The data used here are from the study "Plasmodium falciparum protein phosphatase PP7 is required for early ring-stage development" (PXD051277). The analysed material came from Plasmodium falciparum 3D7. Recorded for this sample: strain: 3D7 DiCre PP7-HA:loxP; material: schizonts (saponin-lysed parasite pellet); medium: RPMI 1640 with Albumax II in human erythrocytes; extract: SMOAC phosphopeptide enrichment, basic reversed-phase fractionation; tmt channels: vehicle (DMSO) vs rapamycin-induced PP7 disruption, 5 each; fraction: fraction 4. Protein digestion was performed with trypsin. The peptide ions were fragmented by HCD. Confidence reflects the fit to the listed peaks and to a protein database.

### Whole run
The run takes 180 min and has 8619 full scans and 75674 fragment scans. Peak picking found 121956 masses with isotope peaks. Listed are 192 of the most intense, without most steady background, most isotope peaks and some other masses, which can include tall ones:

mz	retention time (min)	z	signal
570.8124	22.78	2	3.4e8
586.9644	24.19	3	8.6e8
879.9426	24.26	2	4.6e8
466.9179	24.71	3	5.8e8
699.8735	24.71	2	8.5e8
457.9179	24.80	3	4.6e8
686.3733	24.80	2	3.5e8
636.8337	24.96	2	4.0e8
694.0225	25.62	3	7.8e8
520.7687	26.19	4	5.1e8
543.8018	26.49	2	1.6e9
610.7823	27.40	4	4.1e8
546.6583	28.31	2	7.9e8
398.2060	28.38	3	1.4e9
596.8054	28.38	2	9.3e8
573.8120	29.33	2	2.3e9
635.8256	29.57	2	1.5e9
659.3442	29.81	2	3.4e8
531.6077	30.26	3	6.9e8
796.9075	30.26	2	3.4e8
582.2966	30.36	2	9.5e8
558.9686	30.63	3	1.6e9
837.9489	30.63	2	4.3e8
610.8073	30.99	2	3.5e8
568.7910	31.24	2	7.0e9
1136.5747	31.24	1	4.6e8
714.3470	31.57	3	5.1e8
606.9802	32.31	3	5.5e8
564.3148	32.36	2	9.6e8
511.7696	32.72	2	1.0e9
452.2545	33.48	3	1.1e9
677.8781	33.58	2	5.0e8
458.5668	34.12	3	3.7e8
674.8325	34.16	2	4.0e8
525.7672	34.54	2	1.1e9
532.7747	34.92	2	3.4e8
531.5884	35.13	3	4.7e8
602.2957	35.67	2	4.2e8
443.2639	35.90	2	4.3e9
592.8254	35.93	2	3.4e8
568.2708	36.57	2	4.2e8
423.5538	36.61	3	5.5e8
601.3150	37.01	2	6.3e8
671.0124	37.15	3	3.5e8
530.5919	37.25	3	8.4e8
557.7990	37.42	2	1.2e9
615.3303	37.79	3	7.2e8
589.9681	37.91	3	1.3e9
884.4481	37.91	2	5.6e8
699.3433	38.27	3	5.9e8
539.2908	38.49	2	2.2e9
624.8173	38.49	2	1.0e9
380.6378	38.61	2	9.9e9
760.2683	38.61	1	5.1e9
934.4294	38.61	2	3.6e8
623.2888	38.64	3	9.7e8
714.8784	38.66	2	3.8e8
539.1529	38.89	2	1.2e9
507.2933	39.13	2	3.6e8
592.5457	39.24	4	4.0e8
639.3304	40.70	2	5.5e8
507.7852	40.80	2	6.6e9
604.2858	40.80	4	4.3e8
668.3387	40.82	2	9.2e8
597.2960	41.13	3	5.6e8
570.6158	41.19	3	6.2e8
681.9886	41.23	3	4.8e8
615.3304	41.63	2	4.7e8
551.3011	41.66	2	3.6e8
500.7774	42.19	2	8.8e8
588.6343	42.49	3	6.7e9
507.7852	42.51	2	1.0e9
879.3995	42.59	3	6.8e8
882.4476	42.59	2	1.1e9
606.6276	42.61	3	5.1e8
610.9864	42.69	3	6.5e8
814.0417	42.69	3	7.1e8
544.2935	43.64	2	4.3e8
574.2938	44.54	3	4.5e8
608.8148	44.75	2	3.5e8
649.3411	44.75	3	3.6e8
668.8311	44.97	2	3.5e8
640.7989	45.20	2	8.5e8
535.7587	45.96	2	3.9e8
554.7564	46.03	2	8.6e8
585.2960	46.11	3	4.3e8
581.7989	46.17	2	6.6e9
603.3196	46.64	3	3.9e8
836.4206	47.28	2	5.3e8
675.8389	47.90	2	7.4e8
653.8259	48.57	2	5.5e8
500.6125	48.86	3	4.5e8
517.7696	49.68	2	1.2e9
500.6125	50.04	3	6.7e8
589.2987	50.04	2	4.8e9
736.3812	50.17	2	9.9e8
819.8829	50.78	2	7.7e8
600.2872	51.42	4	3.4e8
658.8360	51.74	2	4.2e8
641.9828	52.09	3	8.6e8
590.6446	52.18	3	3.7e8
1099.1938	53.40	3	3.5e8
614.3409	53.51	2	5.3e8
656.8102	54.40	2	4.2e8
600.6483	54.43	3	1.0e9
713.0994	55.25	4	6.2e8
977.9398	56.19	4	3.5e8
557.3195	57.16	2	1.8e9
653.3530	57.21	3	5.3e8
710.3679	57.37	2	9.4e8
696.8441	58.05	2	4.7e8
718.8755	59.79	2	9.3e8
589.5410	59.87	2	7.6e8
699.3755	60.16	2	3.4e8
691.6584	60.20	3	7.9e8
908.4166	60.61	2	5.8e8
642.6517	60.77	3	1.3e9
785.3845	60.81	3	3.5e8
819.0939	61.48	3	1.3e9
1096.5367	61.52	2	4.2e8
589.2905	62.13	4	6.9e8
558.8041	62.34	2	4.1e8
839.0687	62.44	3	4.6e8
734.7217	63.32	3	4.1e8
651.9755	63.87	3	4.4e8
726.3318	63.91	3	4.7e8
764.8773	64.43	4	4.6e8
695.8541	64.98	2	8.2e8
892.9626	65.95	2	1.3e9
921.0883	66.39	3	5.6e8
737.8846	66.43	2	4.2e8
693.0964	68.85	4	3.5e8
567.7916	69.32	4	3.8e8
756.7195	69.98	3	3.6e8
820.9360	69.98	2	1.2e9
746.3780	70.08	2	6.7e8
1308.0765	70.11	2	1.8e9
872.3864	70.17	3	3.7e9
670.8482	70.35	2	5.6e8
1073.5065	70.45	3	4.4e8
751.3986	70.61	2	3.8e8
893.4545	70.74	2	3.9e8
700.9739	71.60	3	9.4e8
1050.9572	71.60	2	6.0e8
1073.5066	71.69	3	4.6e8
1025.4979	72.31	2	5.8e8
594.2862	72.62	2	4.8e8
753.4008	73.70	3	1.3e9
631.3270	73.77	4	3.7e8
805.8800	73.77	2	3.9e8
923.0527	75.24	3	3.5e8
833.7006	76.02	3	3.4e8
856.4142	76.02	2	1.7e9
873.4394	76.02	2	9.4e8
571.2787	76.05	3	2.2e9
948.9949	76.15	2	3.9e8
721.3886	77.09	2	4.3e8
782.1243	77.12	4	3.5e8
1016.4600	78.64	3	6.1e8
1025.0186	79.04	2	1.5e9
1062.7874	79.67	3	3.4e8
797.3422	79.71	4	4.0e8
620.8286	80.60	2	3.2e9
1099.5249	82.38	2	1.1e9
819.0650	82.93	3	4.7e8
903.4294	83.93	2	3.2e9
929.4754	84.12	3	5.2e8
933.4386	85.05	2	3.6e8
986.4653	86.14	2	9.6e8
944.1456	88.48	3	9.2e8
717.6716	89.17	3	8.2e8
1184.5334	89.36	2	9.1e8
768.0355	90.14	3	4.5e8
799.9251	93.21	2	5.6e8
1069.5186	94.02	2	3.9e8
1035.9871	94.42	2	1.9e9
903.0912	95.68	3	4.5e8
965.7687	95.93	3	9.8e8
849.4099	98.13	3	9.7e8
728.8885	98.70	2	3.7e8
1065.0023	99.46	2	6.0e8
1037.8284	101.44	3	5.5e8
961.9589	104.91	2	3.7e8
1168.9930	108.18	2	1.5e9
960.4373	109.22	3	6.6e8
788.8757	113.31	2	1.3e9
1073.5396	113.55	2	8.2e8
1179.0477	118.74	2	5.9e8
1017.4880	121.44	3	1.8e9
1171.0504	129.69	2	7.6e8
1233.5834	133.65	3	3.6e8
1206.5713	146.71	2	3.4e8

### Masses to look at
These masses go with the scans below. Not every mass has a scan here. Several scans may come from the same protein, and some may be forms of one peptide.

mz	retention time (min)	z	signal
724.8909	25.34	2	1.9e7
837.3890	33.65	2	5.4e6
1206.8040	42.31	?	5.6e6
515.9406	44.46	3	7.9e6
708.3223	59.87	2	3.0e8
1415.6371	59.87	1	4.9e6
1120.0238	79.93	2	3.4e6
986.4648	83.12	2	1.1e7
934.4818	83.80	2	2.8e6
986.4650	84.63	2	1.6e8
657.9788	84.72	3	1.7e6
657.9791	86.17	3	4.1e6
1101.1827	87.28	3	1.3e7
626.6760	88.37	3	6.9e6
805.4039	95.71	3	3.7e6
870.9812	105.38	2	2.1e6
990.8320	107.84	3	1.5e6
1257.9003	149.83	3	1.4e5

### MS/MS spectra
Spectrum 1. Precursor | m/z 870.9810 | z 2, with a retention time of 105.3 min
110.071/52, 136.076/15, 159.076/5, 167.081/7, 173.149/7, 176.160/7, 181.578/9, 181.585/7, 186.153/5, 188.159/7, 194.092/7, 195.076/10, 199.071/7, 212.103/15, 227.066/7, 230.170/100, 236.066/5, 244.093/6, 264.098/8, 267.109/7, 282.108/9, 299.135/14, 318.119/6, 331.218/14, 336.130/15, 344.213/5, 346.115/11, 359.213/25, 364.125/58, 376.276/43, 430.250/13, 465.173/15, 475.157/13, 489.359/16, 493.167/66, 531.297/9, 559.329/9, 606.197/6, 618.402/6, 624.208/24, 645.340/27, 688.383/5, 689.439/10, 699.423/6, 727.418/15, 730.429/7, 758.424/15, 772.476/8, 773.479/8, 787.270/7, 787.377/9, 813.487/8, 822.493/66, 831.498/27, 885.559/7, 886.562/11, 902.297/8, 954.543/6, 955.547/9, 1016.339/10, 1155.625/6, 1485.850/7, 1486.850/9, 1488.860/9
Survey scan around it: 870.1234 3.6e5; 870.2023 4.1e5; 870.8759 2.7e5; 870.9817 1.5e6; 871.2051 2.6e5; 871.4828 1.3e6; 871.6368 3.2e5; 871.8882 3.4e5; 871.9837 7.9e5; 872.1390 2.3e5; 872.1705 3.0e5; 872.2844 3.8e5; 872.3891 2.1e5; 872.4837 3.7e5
Labelled peaks: y1 +K(+229.16) = 376.276, y2 +L = 489.359, y3 +E = 618.402, y4 +A = 689.439, b1 +(+229.16)-E = 359.213, b2 +A = 430.250, b3 +T = 531.297, b4 +N = 645.340, b5 +I = 758.424, y5-H3PO4 = 772.476, y6-H3PO4 = 885.559, b7-H3PO4 = 954.543, a1 = 331.218, a5 = 730.429, cleaved tag = 230.170
ID: (+229.16)-EATNILT(+79.97)AELK(+229.16), 0.99
Source protein: Small ribosomal subunit protein eS1 (RPS3A, O97313)

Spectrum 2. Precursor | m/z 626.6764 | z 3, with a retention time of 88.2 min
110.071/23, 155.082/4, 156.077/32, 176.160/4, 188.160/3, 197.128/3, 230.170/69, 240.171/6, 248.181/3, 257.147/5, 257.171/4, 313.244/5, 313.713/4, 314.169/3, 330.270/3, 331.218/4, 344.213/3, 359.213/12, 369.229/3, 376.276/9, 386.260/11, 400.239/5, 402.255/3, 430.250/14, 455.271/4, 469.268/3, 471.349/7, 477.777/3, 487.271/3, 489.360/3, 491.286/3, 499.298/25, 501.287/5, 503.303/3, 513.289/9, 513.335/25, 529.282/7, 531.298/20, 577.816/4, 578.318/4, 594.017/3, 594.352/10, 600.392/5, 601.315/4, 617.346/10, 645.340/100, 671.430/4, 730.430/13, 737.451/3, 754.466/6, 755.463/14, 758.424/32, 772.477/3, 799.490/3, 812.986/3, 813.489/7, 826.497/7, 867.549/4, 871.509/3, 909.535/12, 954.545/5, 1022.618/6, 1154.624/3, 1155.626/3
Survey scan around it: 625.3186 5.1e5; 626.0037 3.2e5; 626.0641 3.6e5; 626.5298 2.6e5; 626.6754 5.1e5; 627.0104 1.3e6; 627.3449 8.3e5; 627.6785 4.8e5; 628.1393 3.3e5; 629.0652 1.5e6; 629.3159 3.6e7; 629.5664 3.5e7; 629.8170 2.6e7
Relative to scan 1, this peptide measures about 137.06 Da heavier. The peaks in common include that scan's b1, b2, b3, b4 and b5. Shifted by that mass: scan 1's y1 to 513.335 (y2 here), y3 to 755.463 (y4 here), y4 to 826.497 (y5 here).
Labelled peaks: y1 +H = 156.077, y2 +K(+229.16) = 513.335, y2^2 = 257.171, y3^2 +L = 313.713, y4 +E = 755.463, y5 +A = 826.497, y8^2 +ILT(+79.97) = 617.346, b1 +(+229.16)-E = 359.213, b2 +A = 430.250, b3 +T = 531.298, b4 +N = 645.340, b5 +I = 758.424, b6 +L = 871.509, y4-H2O = 737.451, y4-H2O^2 = 369.229, y6-H3PO4 = 909.535, y6-H3PO4^2 = 455.271, y7-H3PO4 = 1022.618, b3-H2O = 513.289, b7-H3PO4 = 954.545, b9-H3PO4 = 1154.624, b11-H3PO4^2 = 812.986, a1 = 331.218, a2 = 402.255, a3 = 503.303, a5 = 730.430, p-H3PO4^3 = 594.017, internal AEL = 314.169, internal LK(+229.16) = 471.349, internal ELK(+229.16) = 600.392, internal AELK(+229.16) = 671.430, imm(H) = 110.071, cleaved tag = 230.170, b9-H3PO4 isotope = 1155.626
ID: (+229.16)-EATNILT(+79.97)AELK(+229.16)H, 0.99
Source protein: Small ribosomal subunit protein eS1 (RPS3A, O97313)

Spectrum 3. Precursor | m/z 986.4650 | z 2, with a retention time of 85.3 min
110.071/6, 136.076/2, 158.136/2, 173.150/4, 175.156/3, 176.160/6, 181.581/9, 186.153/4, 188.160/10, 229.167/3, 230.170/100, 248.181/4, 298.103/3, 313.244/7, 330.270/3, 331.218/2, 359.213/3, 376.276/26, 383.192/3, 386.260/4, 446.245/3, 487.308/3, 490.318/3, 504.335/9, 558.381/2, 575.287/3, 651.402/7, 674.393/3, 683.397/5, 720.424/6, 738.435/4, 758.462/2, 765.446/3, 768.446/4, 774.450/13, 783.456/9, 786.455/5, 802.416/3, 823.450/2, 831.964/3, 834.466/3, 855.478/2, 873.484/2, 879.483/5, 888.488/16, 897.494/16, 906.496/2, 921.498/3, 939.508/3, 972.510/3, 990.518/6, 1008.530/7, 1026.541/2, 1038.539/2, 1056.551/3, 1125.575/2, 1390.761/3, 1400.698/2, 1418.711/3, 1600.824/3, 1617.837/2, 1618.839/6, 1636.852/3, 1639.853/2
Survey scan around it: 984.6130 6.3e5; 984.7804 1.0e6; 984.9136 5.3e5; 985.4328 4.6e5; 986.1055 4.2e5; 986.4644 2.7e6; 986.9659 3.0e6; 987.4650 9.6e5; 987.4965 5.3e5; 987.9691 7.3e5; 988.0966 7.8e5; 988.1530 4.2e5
Labelled peaks: y1 +K(+229.16) = 376.276, y2 +Q = 504.335, y3 +F = 651.402, y2-NH3 = 487.308, y4-H3PO4 = 720.424, y5-H3PO4 = 834.466, y6-H3PO4 = 921.498, y7-H3PO4 = 1008.530, y8-H3PO4^2 = 683.397, y10-H3PO4^2 = 823.450, b3-H3PO4 = 298.103, b5-H3PO4 = 768.446, b6-H3PO4 = 855.478, b8-H3PO4 = 1056.551, internal IK(+229.16)S = 558.381, cleaved tag = 230.170
ID: (+42.01)-ADS(+79.97)IK(+229.16)SSNS(+79.97)FQK(+229.16), 0.80; or (+42.01)-ADS(+79.97)IK(+229.16)SS(+79.97)NSFQK(+229.16), 0.15
Source protein: Inner membrane complex protein 1c, putative (PF3D7_1003600, Q8IK01)

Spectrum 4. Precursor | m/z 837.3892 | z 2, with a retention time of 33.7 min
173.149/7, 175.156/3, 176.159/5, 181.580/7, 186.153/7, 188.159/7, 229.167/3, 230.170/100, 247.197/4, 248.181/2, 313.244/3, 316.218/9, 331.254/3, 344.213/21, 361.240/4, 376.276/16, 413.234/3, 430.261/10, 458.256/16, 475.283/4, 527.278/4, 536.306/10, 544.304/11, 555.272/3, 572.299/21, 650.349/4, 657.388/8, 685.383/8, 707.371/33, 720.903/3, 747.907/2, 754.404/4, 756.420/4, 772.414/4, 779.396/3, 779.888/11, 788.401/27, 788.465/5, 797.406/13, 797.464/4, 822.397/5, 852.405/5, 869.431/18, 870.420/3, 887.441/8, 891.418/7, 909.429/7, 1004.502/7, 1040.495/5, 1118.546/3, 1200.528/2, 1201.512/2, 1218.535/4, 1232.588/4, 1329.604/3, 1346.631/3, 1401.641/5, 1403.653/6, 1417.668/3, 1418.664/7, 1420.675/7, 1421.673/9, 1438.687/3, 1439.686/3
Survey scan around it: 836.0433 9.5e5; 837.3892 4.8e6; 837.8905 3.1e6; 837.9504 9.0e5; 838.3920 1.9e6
Labelled peaks: y1 +K(+229.16) = 376.276, y2 +C(+57.02) = 536.306, y3 +N = 650.349, y4 +G = 707.371, y5 +D = 822.397, b1 +(+229.16)-N = 344.213, b2 +N = 458.256, b3 +N = 572.299, b4 +L = 685.383, y6-H3PO4 = 891.418, y7-H3PO4 = 1004.502, y8-H3PO4 = 1118.546, y9-H3PO4 = 1232.588, b3-NH3 = 555.272, b5-H3PO4 = 754.404, b6-H3PO4 = 869.431, b8-H3PO4 = 1040.495, b9-H3PO4 = 1200.528, a1 = 316.218, a2 = 430.261, a3 = 544.304, a4 = 657.388, p-H3PO4^2 = 788.401, cleaved tag = 230.170
ID: (+229.16)-NNNLS(+79.97)DGNC(+57.02)K(+229.16), 0.99
Source protein: KIF-binding protein (PF3D7_1326900, C0H5E2)

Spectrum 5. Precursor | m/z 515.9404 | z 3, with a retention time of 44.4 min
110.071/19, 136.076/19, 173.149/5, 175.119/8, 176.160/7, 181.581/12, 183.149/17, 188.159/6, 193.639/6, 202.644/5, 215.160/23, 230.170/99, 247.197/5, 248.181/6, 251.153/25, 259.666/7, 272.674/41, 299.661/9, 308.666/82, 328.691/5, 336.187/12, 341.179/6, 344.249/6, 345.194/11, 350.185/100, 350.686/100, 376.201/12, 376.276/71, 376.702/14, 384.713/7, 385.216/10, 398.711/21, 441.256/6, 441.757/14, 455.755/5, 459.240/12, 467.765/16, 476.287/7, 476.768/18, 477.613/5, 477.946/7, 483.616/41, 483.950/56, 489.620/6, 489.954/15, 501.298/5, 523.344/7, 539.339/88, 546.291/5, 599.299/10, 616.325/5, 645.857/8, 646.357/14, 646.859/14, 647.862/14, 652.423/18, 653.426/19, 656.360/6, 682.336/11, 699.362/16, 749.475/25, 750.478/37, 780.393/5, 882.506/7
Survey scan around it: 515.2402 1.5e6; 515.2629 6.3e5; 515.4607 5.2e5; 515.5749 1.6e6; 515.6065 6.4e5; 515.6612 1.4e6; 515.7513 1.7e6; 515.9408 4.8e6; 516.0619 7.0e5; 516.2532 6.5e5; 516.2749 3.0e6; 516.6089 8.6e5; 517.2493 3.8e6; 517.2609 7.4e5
Labelled peaks: y1 +K(+229.16) = 376.276, y2 +Y = 539.339, y3 +I = 652.423, y4 +P = 749.475, b1^2 +(+229.16)-R = 193.639, b2 +D = 501.298, b2^2 = 251.153, b3 +D = 616.325, b3^2 = 308.666, b3-NH3 = 599.299, b3-H2O^2 = 299.661, b4-H3PO4 = 699.362, b4-H3PO4^2 = 350.185, b5-H3PO4^2 = 398.711, imm(Y) = 136.076, cleaved tag = 230.170
ID: (+229.16)-RDDT(+79.97)PIYK(+229.16), 0.99
Source protein: KIF-binding protein (PF3D7_1326900, C0H5E2)

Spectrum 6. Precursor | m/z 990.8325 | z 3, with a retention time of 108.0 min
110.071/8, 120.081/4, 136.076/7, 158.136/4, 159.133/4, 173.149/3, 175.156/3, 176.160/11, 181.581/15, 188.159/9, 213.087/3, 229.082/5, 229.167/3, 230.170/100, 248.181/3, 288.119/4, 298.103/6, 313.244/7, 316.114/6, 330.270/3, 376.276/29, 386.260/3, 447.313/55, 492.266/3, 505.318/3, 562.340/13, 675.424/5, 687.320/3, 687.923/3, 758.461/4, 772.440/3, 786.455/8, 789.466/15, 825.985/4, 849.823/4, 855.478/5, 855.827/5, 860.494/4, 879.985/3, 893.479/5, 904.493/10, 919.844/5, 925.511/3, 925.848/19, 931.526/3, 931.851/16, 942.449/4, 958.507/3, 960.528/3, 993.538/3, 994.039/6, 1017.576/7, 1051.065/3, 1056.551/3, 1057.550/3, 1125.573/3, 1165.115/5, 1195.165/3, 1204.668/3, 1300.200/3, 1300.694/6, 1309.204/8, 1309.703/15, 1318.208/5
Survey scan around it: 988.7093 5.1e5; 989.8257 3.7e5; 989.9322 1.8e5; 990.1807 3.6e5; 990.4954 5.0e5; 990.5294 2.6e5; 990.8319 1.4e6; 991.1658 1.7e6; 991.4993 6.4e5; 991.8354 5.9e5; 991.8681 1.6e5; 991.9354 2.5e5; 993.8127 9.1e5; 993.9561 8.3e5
Labelled peaks: y1 +K(+229.16) = 376.276, y2 +A = 447.313, y3 +D = 562.340, y4 +I = 675.424, y5 +N = 789.466, y6 +D = 904.493, y7 +L = 1017.576, y8^2 +K(+229.16) = 687.923, b2 +(+42.01)-AD = 229.082, b3 +S = 316.114, b5 +IK(+229.16) = 786.455, y5-NH3 = 772.440, y13-H3PO4^2 = 960.528, b3-H2O = 298.103, b6-H3PO4 = 855.478, b8-H3PO4 = 1056.551, a3 = 288.119, a5 = 758.461, imm(F) = 120.081, cleaved tag = 230.170, b8-H3PO4 isotope = 1057.550
ID: (+42.01)-ADSIK(+229.16)S(+79.97)SNS(+79.97)FQK(+229.16)LDNIDAK(+229.16), 0.85; or (+42.01)-ADSIK(+229.16)S(+79.97)S(+79.97)NSFQK(+229.16)LDNIDAK(+229.16), 0.10
Source protein: Inner membrane complex protein 1c, putative (PF3D7_1003600, Q8IK01)

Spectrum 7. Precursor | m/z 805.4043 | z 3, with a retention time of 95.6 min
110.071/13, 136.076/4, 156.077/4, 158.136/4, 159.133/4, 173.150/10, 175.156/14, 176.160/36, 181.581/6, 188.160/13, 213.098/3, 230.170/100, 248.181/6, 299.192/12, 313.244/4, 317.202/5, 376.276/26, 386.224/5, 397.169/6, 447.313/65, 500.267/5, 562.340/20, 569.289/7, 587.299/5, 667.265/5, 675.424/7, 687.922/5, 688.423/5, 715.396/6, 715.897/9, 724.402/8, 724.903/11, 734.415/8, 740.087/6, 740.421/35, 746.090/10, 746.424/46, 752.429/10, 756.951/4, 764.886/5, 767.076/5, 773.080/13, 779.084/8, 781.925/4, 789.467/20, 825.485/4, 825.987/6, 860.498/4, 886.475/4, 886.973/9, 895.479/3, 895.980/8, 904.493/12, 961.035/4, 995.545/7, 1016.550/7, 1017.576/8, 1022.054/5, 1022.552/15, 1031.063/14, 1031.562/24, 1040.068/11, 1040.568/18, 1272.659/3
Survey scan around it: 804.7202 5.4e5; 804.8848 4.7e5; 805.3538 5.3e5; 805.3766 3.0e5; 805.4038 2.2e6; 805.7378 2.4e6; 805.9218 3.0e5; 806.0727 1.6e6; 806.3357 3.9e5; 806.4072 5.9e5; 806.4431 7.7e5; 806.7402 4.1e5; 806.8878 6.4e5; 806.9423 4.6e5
Compared with scan 6, this peptide measures about 556.28 Da lighter. The peaks in common include that scan's y1, y2, y3, y4, y5, y6, y7 and y8^2.
Labelled peaks: y1 +K(+229.16) = 376.276, y2 +A = 447.313, y3 +D = 562.340, y4 +I = 675.424, y5 +N = 789.467, y6 +D = 904.493, y7 +L = 1017.576, y8^2 +K(+229.16) = 687.922, y10^2 +FQ = 825.485, b1 +(+229.16)-S = 317.202, b2-H3PO4 = 386.224, b3-H3PO4 = 500.267, b4-H3PO4 = 667.265, cleaved tag = 230.170, y8^2 isotope = 688.423, y10^2 isotope = 825.987
ID: (+229.16)-SS(+79.97)NS(+79.97)FQK(+229.16)LDNIDAK(+229.16), 0.50; or (+229.16)-S(+79.97)SNS(+79.97)FQK(+229.16)LDNIDAK(+229.16), 0.45
Source protein: Inner membrane complex protein 1c, putative (PF3D7_1003600, Q8IK01)

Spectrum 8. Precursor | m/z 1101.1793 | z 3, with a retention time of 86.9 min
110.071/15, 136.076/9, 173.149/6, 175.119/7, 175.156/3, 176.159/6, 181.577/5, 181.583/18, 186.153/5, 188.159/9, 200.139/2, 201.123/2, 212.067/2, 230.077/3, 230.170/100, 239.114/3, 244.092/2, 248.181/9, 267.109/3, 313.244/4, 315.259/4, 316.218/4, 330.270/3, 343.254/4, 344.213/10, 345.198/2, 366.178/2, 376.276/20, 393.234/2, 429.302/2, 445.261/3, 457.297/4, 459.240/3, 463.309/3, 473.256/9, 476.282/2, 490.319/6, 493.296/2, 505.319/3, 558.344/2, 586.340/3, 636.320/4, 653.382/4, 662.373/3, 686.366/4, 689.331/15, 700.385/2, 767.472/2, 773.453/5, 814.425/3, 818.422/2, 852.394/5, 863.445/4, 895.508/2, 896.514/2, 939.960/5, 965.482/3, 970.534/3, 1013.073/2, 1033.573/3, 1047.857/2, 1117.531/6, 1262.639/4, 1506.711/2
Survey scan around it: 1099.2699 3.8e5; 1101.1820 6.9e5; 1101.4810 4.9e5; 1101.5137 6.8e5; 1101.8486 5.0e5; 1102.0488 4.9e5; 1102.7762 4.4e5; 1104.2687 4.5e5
Labelled peaks: y1 +K(+229.16) = 376.276, y2 +N = 490.319, y6 = 970.534, b1 +(+229.16)-N = 344.213, b2 +E = 473.256, b3 +Y = 636.320, b5 +IN = 863.445, a1 = 316.218, a2 = 445.261, imm(H) = 110.071, imm(Y) = 136.076, cleaved tag = 230.170
ID: (+229.16)-NEYINLNISEEC(+57.02)S(+79.97)NNIDQTHNNK(+229.16), 0.40; or (+229.16)-NEYINLNIS(+79.97)EEC(+57.02)SNNIDQTHNNK(+229.16), 0.30; or (+229.16)-INENNT(+79.97)SDIESDNGEVEVHEIYNK(+229.16) selected as M+1, 0.10; or (+229.16)-NEYINLNISEEC(+57.02)SNNIDQT(+79.97)HNNK(+229.16), 0.05; or other, 0.15
Source protein: Protein phosphatase PPM9, putative (PF3D7_0520100, C0H4F2), if the peptide is right

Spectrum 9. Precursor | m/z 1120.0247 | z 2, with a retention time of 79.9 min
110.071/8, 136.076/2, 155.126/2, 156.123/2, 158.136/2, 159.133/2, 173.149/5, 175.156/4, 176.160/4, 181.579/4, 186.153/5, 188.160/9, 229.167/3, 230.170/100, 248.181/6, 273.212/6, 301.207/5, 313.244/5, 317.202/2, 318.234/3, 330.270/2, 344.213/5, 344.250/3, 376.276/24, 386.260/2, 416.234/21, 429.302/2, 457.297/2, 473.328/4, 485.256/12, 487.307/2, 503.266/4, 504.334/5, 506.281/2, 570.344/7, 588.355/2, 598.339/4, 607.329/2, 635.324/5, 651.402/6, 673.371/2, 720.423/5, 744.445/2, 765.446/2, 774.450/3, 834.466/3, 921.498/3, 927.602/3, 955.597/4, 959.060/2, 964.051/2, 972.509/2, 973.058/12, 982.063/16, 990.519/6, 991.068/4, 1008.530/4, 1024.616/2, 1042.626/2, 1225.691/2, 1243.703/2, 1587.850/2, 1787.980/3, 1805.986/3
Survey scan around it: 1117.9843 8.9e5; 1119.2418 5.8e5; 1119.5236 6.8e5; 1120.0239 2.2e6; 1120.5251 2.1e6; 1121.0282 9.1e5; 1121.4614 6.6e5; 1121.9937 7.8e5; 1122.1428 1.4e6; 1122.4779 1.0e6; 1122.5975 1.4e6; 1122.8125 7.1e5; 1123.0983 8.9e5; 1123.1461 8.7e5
Labelled peaks: y1 +K(+229.16) = 376.276, y2 +Q = 504.334, y3 +F = 651.402, b1 +(+229.16)-A = 301.207, b2 +D = 416.234, y2-NH3 = 487.307, y4-H3PO4 = 720.423, y5-H3PO4 = 834.466, y6-H3PO4 = 921.498, b3-H3PO4 = 485.256, b4-H3PO4 = 598.339, b5-H3PO4 = 955.597, a1 = 273.212, cleaved tag = 230.170
ID: (+229.16)-ADS(+79.97)IK(+229.16)S(+79.97)SNS(+79.97)FQK(+229.16), 0.50; or (+229.16)-ADS(+79.97)IK(+229.16)SS(+79.97)NS(+79.97)FQK(+229.16), 0.45
Source protein: Inner membrane complex protein 1c, putative (PF3D7_1003600, Q8IK01)

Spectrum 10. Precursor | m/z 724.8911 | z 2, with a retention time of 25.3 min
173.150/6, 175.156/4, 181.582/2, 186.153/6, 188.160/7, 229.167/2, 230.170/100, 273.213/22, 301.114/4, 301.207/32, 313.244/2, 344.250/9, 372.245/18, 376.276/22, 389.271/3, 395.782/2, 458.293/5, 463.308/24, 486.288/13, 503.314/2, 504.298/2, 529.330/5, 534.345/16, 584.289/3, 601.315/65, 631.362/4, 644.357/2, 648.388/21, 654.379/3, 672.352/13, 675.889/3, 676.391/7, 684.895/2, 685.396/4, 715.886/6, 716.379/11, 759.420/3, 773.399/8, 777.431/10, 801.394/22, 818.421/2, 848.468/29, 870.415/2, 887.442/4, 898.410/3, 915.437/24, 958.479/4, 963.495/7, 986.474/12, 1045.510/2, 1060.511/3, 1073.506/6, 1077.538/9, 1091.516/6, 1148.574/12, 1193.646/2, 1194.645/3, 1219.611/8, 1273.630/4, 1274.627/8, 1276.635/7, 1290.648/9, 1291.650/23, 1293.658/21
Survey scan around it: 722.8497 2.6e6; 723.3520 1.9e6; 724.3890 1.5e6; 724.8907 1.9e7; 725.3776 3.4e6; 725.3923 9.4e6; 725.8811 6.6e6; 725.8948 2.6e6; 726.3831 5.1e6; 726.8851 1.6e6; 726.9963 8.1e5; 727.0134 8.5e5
Labelled peaks: y1 +K(+229.16) = 376.276, y2 +S = 463.308, y3 +A = 534.345, y4 +N = 648.388, y5 +E = 777.431, y6 +A = 848.468, y7 +D = 963.495, y8 +N = 1077.538, y9 +A = 1148.574, b1 +(+229.16)-A = 301.207, b2 +A = 372.245, b3 +N = 486.288, b4 +D = 601.315, b5 +A = 672.352, b6 +E = 801.394, b7 +N = 915.437, b8 +A = 986.474, b9 +S = 1073.506, y4-NH3 = 631.362, y5-H2O = 759.420, y8-NH3 = 1060.511, b4-NH3 = 584.289, b7-NH3 = 898.410, a1 = 273.213, a2 = 344.250, a3 = 458.293, a5 = 644.357, a6 = 773.399, a7 = 887.442, a8 = 958.479, a9 = 1045.510, p-H2O^2 = 715.886, p-NH3^2 = 716.379, internal AND = 301.114, cleaved tag = 230.170
ID: (+229.16)-AANDAENASK(+229.16), 0.99
Source protein: Merozoite surface protein 3 (PF3D7_1035400, Q8IJ55)

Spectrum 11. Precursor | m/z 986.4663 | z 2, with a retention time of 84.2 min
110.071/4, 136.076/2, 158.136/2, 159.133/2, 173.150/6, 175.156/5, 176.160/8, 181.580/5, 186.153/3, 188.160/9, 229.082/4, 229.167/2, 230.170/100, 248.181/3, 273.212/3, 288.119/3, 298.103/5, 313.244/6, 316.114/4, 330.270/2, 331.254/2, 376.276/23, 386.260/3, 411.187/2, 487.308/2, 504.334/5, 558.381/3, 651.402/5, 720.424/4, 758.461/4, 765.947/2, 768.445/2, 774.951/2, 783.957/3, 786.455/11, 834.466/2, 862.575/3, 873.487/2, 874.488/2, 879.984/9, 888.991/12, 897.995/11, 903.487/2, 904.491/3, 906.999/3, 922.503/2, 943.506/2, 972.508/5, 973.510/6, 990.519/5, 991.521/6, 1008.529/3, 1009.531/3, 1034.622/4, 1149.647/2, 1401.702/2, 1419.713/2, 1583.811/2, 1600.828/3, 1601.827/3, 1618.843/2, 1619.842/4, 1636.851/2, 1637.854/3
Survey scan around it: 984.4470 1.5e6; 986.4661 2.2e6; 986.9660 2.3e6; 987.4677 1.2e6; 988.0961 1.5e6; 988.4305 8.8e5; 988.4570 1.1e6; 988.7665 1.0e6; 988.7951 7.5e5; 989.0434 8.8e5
Compared with scan 6, this peptide measures about 998.56 Da lighter. Shared peaks include that scan's b2, b3, b5 and y1.
Labelled peaks: y1 +K(+229.16) = 376.276, y2 +Q = 504.334, y3 +F = 651.402, b2 +(+42.01)-AD = 229.082, b3 +S = 316.114, b5 +IK(+229.16) = 786.455, b6 +S = 873.487, y2-NH3 = 487.308, y4-H3PO4 = 720.424, y5-H3PO4 = 834.466, b3-H2O = 298.103, b4-H2O = 411.187, b5-H2O = 768.445, a3 = 288.119, a5 = 758.461, internal SIK(+229.16) = 558.381, cleaved tag = 230.170
ID: (+42.01)-ADSIK(+229.16)SS(+79.97)NS(+79.97)FQK(+229.16), 0.90
Source protein: Inner membrane complex protein 1c, putative (PF3D7_1003600, Q8IK01)

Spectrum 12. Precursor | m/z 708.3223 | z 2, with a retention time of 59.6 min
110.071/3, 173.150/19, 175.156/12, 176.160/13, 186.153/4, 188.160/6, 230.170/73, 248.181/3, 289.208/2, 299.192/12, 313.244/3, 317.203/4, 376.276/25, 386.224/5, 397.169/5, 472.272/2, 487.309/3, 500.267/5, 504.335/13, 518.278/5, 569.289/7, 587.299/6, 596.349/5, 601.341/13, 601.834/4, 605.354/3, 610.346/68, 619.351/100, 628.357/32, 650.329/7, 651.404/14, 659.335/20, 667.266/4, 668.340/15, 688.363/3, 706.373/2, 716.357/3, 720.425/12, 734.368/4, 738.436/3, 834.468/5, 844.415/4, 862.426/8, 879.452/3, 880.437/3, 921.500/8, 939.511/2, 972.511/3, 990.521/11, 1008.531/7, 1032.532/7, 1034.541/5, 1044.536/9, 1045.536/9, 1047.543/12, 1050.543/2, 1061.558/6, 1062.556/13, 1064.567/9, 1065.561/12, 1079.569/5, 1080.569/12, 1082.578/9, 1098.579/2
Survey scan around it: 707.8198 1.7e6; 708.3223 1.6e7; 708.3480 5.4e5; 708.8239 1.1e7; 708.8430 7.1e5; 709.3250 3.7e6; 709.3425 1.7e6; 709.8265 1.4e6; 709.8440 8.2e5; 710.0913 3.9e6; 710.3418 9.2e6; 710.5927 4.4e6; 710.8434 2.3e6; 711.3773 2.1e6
Compared with scan 11, the neutral mass is about 556.29 Da lighter. Recurring here: that scan's y1, y2 and y3.
Labelled peaks: y1 +K(+229.16) = 376.276, y2 +Q = 504.335, y3 +F = 651.404, b1 +(+229.16)-S(+79.97) = 397.169, y2-NH3 = 487.309, y4-H3PO4 = 720.425, y5-H3PO4 = 834.468, y6-H3PO4 = 921.500, b2-H3PO4 = 386.224, b3-H3PO4 = 500.267, b4-H3PO4 = 667.266, p-H3PO4^2 = 659.335, cleaved tag = 230.170
ID: (+229.16)-S(+79.97)SNS(+79.97)FQK(+229.16), 0.95
Source protein: Inner membrane complex protein 1c, putative (PF3D7_1003600, Q8IK01)

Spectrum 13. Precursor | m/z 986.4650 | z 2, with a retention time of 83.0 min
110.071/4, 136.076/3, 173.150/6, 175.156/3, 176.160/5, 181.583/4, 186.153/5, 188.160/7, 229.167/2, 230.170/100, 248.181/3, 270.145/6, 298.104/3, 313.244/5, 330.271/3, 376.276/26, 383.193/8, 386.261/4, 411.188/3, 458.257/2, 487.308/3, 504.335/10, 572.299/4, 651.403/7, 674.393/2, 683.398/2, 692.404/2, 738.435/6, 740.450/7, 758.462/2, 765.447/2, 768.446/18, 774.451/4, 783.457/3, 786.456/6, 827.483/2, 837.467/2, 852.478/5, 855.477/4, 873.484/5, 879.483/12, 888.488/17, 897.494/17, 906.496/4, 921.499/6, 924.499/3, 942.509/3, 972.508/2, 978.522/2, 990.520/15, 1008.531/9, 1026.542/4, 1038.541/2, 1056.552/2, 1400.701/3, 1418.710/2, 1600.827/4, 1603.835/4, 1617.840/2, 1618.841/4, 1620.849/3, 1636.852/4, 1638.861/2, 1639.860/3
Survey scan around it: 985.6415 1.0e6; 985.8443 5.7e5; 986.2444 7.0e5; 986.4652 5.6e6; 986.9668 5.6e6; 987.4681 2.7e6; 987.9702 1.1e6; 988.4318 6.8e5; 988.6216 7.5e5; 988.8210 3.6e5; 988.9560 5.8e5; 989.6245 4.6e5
The same precursor as scan 11. A modification may sit on another residue here, which would move the fragments between the two sites. Shared peaks include scan 11's y1, y2 and y3.
Labelled peaks: y1 +K(+229.16) = 376.276, y2 +Q = 504.335, y3 +F = 651.403, y4 +S = 738.435, y5 +N = 852.478, y2-NH3 = 487.308, y6-H3PO4 = 921.499, y7-H3PO4 = 1008.531, y8-H3PO4^2 = 683.398, b3-H3PO4 = 298.104, b4-H3PO4 = 411.188, b5-H3PO4 = 768.446, b6-H3PO4 = 855.477, cleaved tag = 230.170
ID: (+42.01)-ADS(+79.97)IK(+229.16)SS(+79.97)NSFQK(+229.16), 0.90; or (+42.01)-ADS(+79.97)IK(+229.16)SSNS(+79.97)FQK(+229.16), 0.10
Source protein: Inner membrane complex protein 1c, putative (PF3D7_1003600, Q8IK01)

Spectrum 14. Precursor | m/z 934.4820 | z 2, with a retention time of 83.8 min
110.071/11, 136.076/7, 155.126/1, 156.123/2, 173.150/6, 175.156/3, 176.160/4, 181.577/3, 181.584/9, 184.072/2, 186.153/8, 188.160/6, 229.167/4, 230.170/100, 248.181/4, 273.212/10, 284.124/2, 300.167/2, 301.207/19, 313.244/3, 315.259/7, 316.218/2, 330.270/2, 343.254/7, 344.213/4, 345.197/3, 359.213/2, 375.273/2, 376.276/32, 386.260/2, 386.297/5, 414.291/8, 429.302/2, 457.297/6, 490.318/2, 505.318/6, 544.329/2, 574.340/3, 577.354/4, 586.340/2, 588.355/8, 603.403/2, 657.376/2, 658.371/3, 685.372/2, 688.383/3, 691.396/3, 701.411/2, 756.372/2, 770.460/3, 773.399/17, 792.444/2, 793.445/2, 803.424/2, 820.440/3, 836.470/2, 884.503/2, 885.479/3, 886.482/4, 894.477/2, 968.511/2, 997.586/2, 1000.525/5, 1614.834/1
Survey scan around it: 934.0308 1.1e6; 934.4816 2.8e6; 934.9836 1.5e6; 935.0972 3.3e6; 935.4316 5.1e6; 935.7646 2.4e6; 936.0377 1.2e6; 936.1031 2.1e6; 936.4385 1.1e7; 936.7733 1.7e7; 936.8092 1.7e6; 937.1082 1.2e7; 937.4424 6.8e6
Labelled peaks: y1 +K(+229.16) = 376.276, y3 +PD = 588.355, b1 +(+229.16)-L = 343.254, b2 +N = 457.297, b3 +S = 544.329, b4 +N = 658.371, b5 +D = 773.399, b6 +I = 886.482, b7 +N = 1000.525, y4-H3PO4 = 657.376, y5-H3PO4 = 770.460, y6-H3PO4 = 884.503, y7-H3PO4 = 997.586, b5-NH3 = 756.372, a1 = 315.259, a2 = 429.302, cleaved tag = 230.170
ID: (+229.16)-LNSNDINIS(+79.97)PDK(+229.16), 0.99
Source protein: Protein phosphatase PPM9, putative (PF3D7_0520100, C0H4F2)

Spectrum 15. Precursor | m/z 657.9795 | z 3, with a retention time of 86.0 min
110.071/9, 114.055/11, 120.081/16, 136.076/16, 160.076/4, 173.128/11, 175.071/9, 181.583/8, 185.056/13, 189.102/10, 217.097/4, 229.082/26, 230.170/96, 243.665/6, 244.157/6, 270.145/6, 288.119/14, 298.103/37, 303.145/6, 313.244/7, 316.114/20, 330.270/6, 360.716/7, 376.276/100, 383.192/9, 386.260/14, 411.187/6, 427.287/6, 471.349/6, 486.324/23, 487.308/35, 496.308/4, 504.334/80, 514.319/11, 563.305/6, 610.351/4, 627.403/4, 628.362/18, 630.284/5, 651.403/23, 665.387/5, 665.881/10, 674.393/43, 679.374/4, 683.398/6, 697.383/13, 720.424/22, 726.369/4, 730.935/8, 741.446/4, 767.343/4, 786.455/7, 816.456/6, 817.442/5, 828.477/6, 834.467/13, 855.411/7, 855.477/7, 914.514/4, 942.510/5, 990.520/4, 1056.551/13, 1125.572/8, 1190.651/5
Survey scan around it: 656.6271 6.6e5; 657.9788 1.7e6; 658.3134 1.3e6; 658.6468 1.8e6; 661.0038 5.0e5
Same neutral mass as scan 13, at another charge, but 3 min later. A modification may sit on another residue here, which would move the fragments between the two sites. Shared peaks include that scan's y1, y2 and y3.
Labelled peaks: y1 +K(+229.16) = 376.276, y2 +Q = 504.334, y3 +F = 651.403, b1 +(+42.01)-A = 114.055, b2 +D = 229.082, b3 +S = 316.114, b5 +IK(+229.16) = 786.455, y2-H2O = 486.324, y2-NH3 = 487.308, y2-NH3^2 = 244.157, y4-H3PO4 = 720.424, y4-H3PO4^2 = 360.716, y5-H3PO4 = 834.467, b3-H2O = 298.103, b4-H2O = 411.187, b6-H3PO4 = 855.477, b7-H3PO4 = 942.510, b8-H3PO4 = 1056.551, a3 = 288.119, internal IK(+229.16) = 471.349, imm(F) = 120.081, cleaved tag = 230.170
ID: (+42.01)-ADSIK(+229.16)S(+79.97)SNS(+79.97)FQK(+229.16), 0.70; or (+42.01)-ADSIK(+229.16)SS(+79.97)NS(+79.97)FQK(+229.16), 0.25
Source protein: Inner membrane complex protein 1c, putative (PF3D7_1003600, Q8IK01)

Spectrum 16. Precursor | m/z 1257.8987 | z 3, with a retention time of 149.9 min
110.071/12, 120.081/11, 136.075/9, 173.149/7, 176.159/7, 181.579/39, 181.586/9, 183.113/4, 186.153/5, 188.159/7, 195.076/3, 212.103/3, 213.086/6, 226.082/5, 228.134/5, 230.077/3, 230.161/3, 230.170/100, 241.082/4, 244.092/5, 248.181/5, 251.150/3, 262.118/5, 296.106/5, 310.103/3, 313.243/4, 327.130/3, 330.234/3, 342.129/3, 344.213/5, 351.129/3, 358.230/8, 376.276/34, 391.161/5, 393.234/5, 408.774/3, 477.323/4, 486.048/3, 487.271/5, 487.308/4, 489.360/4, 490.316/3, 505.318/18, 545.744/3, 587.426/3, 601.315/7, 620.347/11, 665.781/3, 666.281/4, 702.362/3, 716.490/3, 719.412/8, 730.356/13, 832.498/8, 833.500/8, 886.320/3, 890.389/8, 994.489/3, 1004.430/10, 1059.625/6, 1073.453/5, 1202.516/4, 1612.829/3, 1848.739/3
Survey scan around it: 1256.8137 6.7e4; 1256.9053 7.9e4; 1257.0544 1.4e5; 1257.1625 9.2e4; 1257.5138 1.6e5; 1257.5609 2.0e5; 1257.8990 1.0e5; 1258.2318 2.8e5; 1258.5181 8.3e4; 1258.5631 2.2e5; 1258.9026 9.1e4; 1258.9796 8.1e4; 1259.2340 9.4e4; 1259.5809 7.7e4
Labelled peaks: y1 +K(+229.16) = 376.276, y2 +E = 505.318, y3 +D = 620.347, y4 +V = 719.412, y5 +L = 832.498, y7 +NI = 1059.625, b1 +(+229.16)-Q = 358.230, b2 +E = 487.271, b3 +N = 601.315, b4 +E = 730.356, b5 +C(+57.02) = 890.389, b6 +N = 1004.430, y2-H2O = 487.308, b7-H3PO4 = 1073.453, a1 = 330.234, a4 = 702.362, internal FNE = 391.161, imm(F) = 120.081, imm(Y) = 136.075, cleaved tag = 230.170, y5 isotope = 833.500
ID: (+229.16)-QENEC(+57.02)NS(+79.97)QEETIFNEIC(+57.02)YDNILVDEK(+229.16), 0.90; or (+229.16)-QENEC(+57.02)NSQEETIFNEIC(+57.02)Y(+79.97)DNILVDEK(+229.16), 0.05
Source protein: KIF-binding protein (PF3D7_1326900, C0H5E2)

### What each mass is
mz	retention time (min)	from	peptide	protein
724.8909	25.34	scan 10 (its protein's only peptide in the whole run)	(+229.16)-AANDAENASK(+229.16)	Merozoite surface protein 3 (Q8IJ55) (rests on one peptide)
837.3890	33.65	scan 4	(+229.16)-NNNLS(+79.97)DGNC(+57.02)K(+229.16)	KIF-binding protein (C0H5E2)
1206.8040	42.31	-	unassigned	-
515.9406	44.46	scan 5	(+229.16)-RDDT(+79.97)PIYK(+229.16)	KIF-binding protein (C0H5E2)
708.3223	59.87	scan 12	(+229.16)-S(+79.97)SNS(+79.97)FQK(+229.16)	Inner membrane complex protein 1c, putative (Q8IK01)
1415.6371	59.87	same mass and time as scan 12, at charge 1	(+229.16)-S(+79.97)SNS(+79.97)FQK(+229.16)	Inner membrane complex protein 1c, putative (Q8IK01)
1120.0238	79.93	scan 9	(+229.16)-ADS(+79.97)IK(+229.16)S(+79.97)SNS(+79.97)FQK(+229.16) (site uncertain)	Inner membrane complex protein 1c, putative (Q8IK01)
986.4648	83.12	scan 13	(+42.01)-ADS(+79.97)IK(+229.16)SS(+79.97)NSFQK(+229.16) (site uncertain)	Inner membrane complex protein 1c, putative (Q8IK01)
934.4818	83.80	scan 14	(+229.16)-LNSNDINIS(+79.97)PDK(+229.16)	Protein phosphatase PPM9, putative (C0H4F2)
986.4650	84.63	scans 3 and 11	(+42.01)-ADSIK(+229.16)SS(+79.97)NS(+79.97)FQK(+229.16)	Inner membrane complex protein 1c, putative (Q8IK01)
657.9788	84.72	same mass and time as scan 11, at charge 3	(+42.01)-ADSIK(+229.16)SS(+79.97)NS(+79.97)FQK(+229.16)	Inner membrane complex protein 1c, putative (Q8IK01)
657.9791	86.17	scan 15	(+42.01)-ADSIK(+229.16)S(+79.97)SNS(+79.97)FQK(+229.16) (site uncertain)	Inner membrane complex protein 1c, putative (Q8IK01)
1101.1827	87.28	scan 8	(+229.16)-NEYINLNISEEC(+57.02)S(+79.97)NNIDQTHNNK(+229.16) (only a guess)	Protein phosphatase PPM9, putative (C0H4F2), if the peptide is right
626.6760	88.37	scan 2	(+229.16)-EATNILT(+79.97)AELK(+229.16)H	RPS3A
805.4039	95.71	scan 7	(+229.16)-SS(+79.97)NS(+79.97)FQK(+229.16)LDNIDAK(+229.16) (site uncertain)	Inner membrane complex protein 1c, putative (Q8IK01)
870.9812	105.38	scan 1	(+229.16)-EATNILT(+79.97)AELK(+229.16)	RPS3A
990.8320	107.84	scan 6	(+42.01)-ADSIK(+229.16)S(+79.97)SNS(+79.97)FQK(+229.16)LDNIDAK(+229.16) (site uncertain)	Inner membrane complex protein 1c, putative (Q8IK01)
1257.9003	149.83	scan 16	(+229.16)-QENEC(+57.02)NS(+79.97)QEETIFNEIC(+57.02)YDNILVDEK(+229.16) (site uncertain)	KIF-binding protein (C0H5E2)

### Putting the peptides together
- Scans 1 and 2: 2 peptides of Small ribosomal subunit protein eS1 (RPS3A, O97313). These scans cover residues 251-262 of its 262 residues.
- Scans 3, 6, 7, 9, 11, 12, 13 and 15: 4 peptides of Inner membrane complex protein 1c, putative (PF3D7_1003600, Q8IK01). These scans cover residues 2-20 of its 281 residues.
- Scans 4, 5 and 16: 3 peptides of KIF-binding protein (PF3D7_1326900, C0H5E2). These scans cover residues 83-108, 123-132 and 436-443 of its 1227 residues.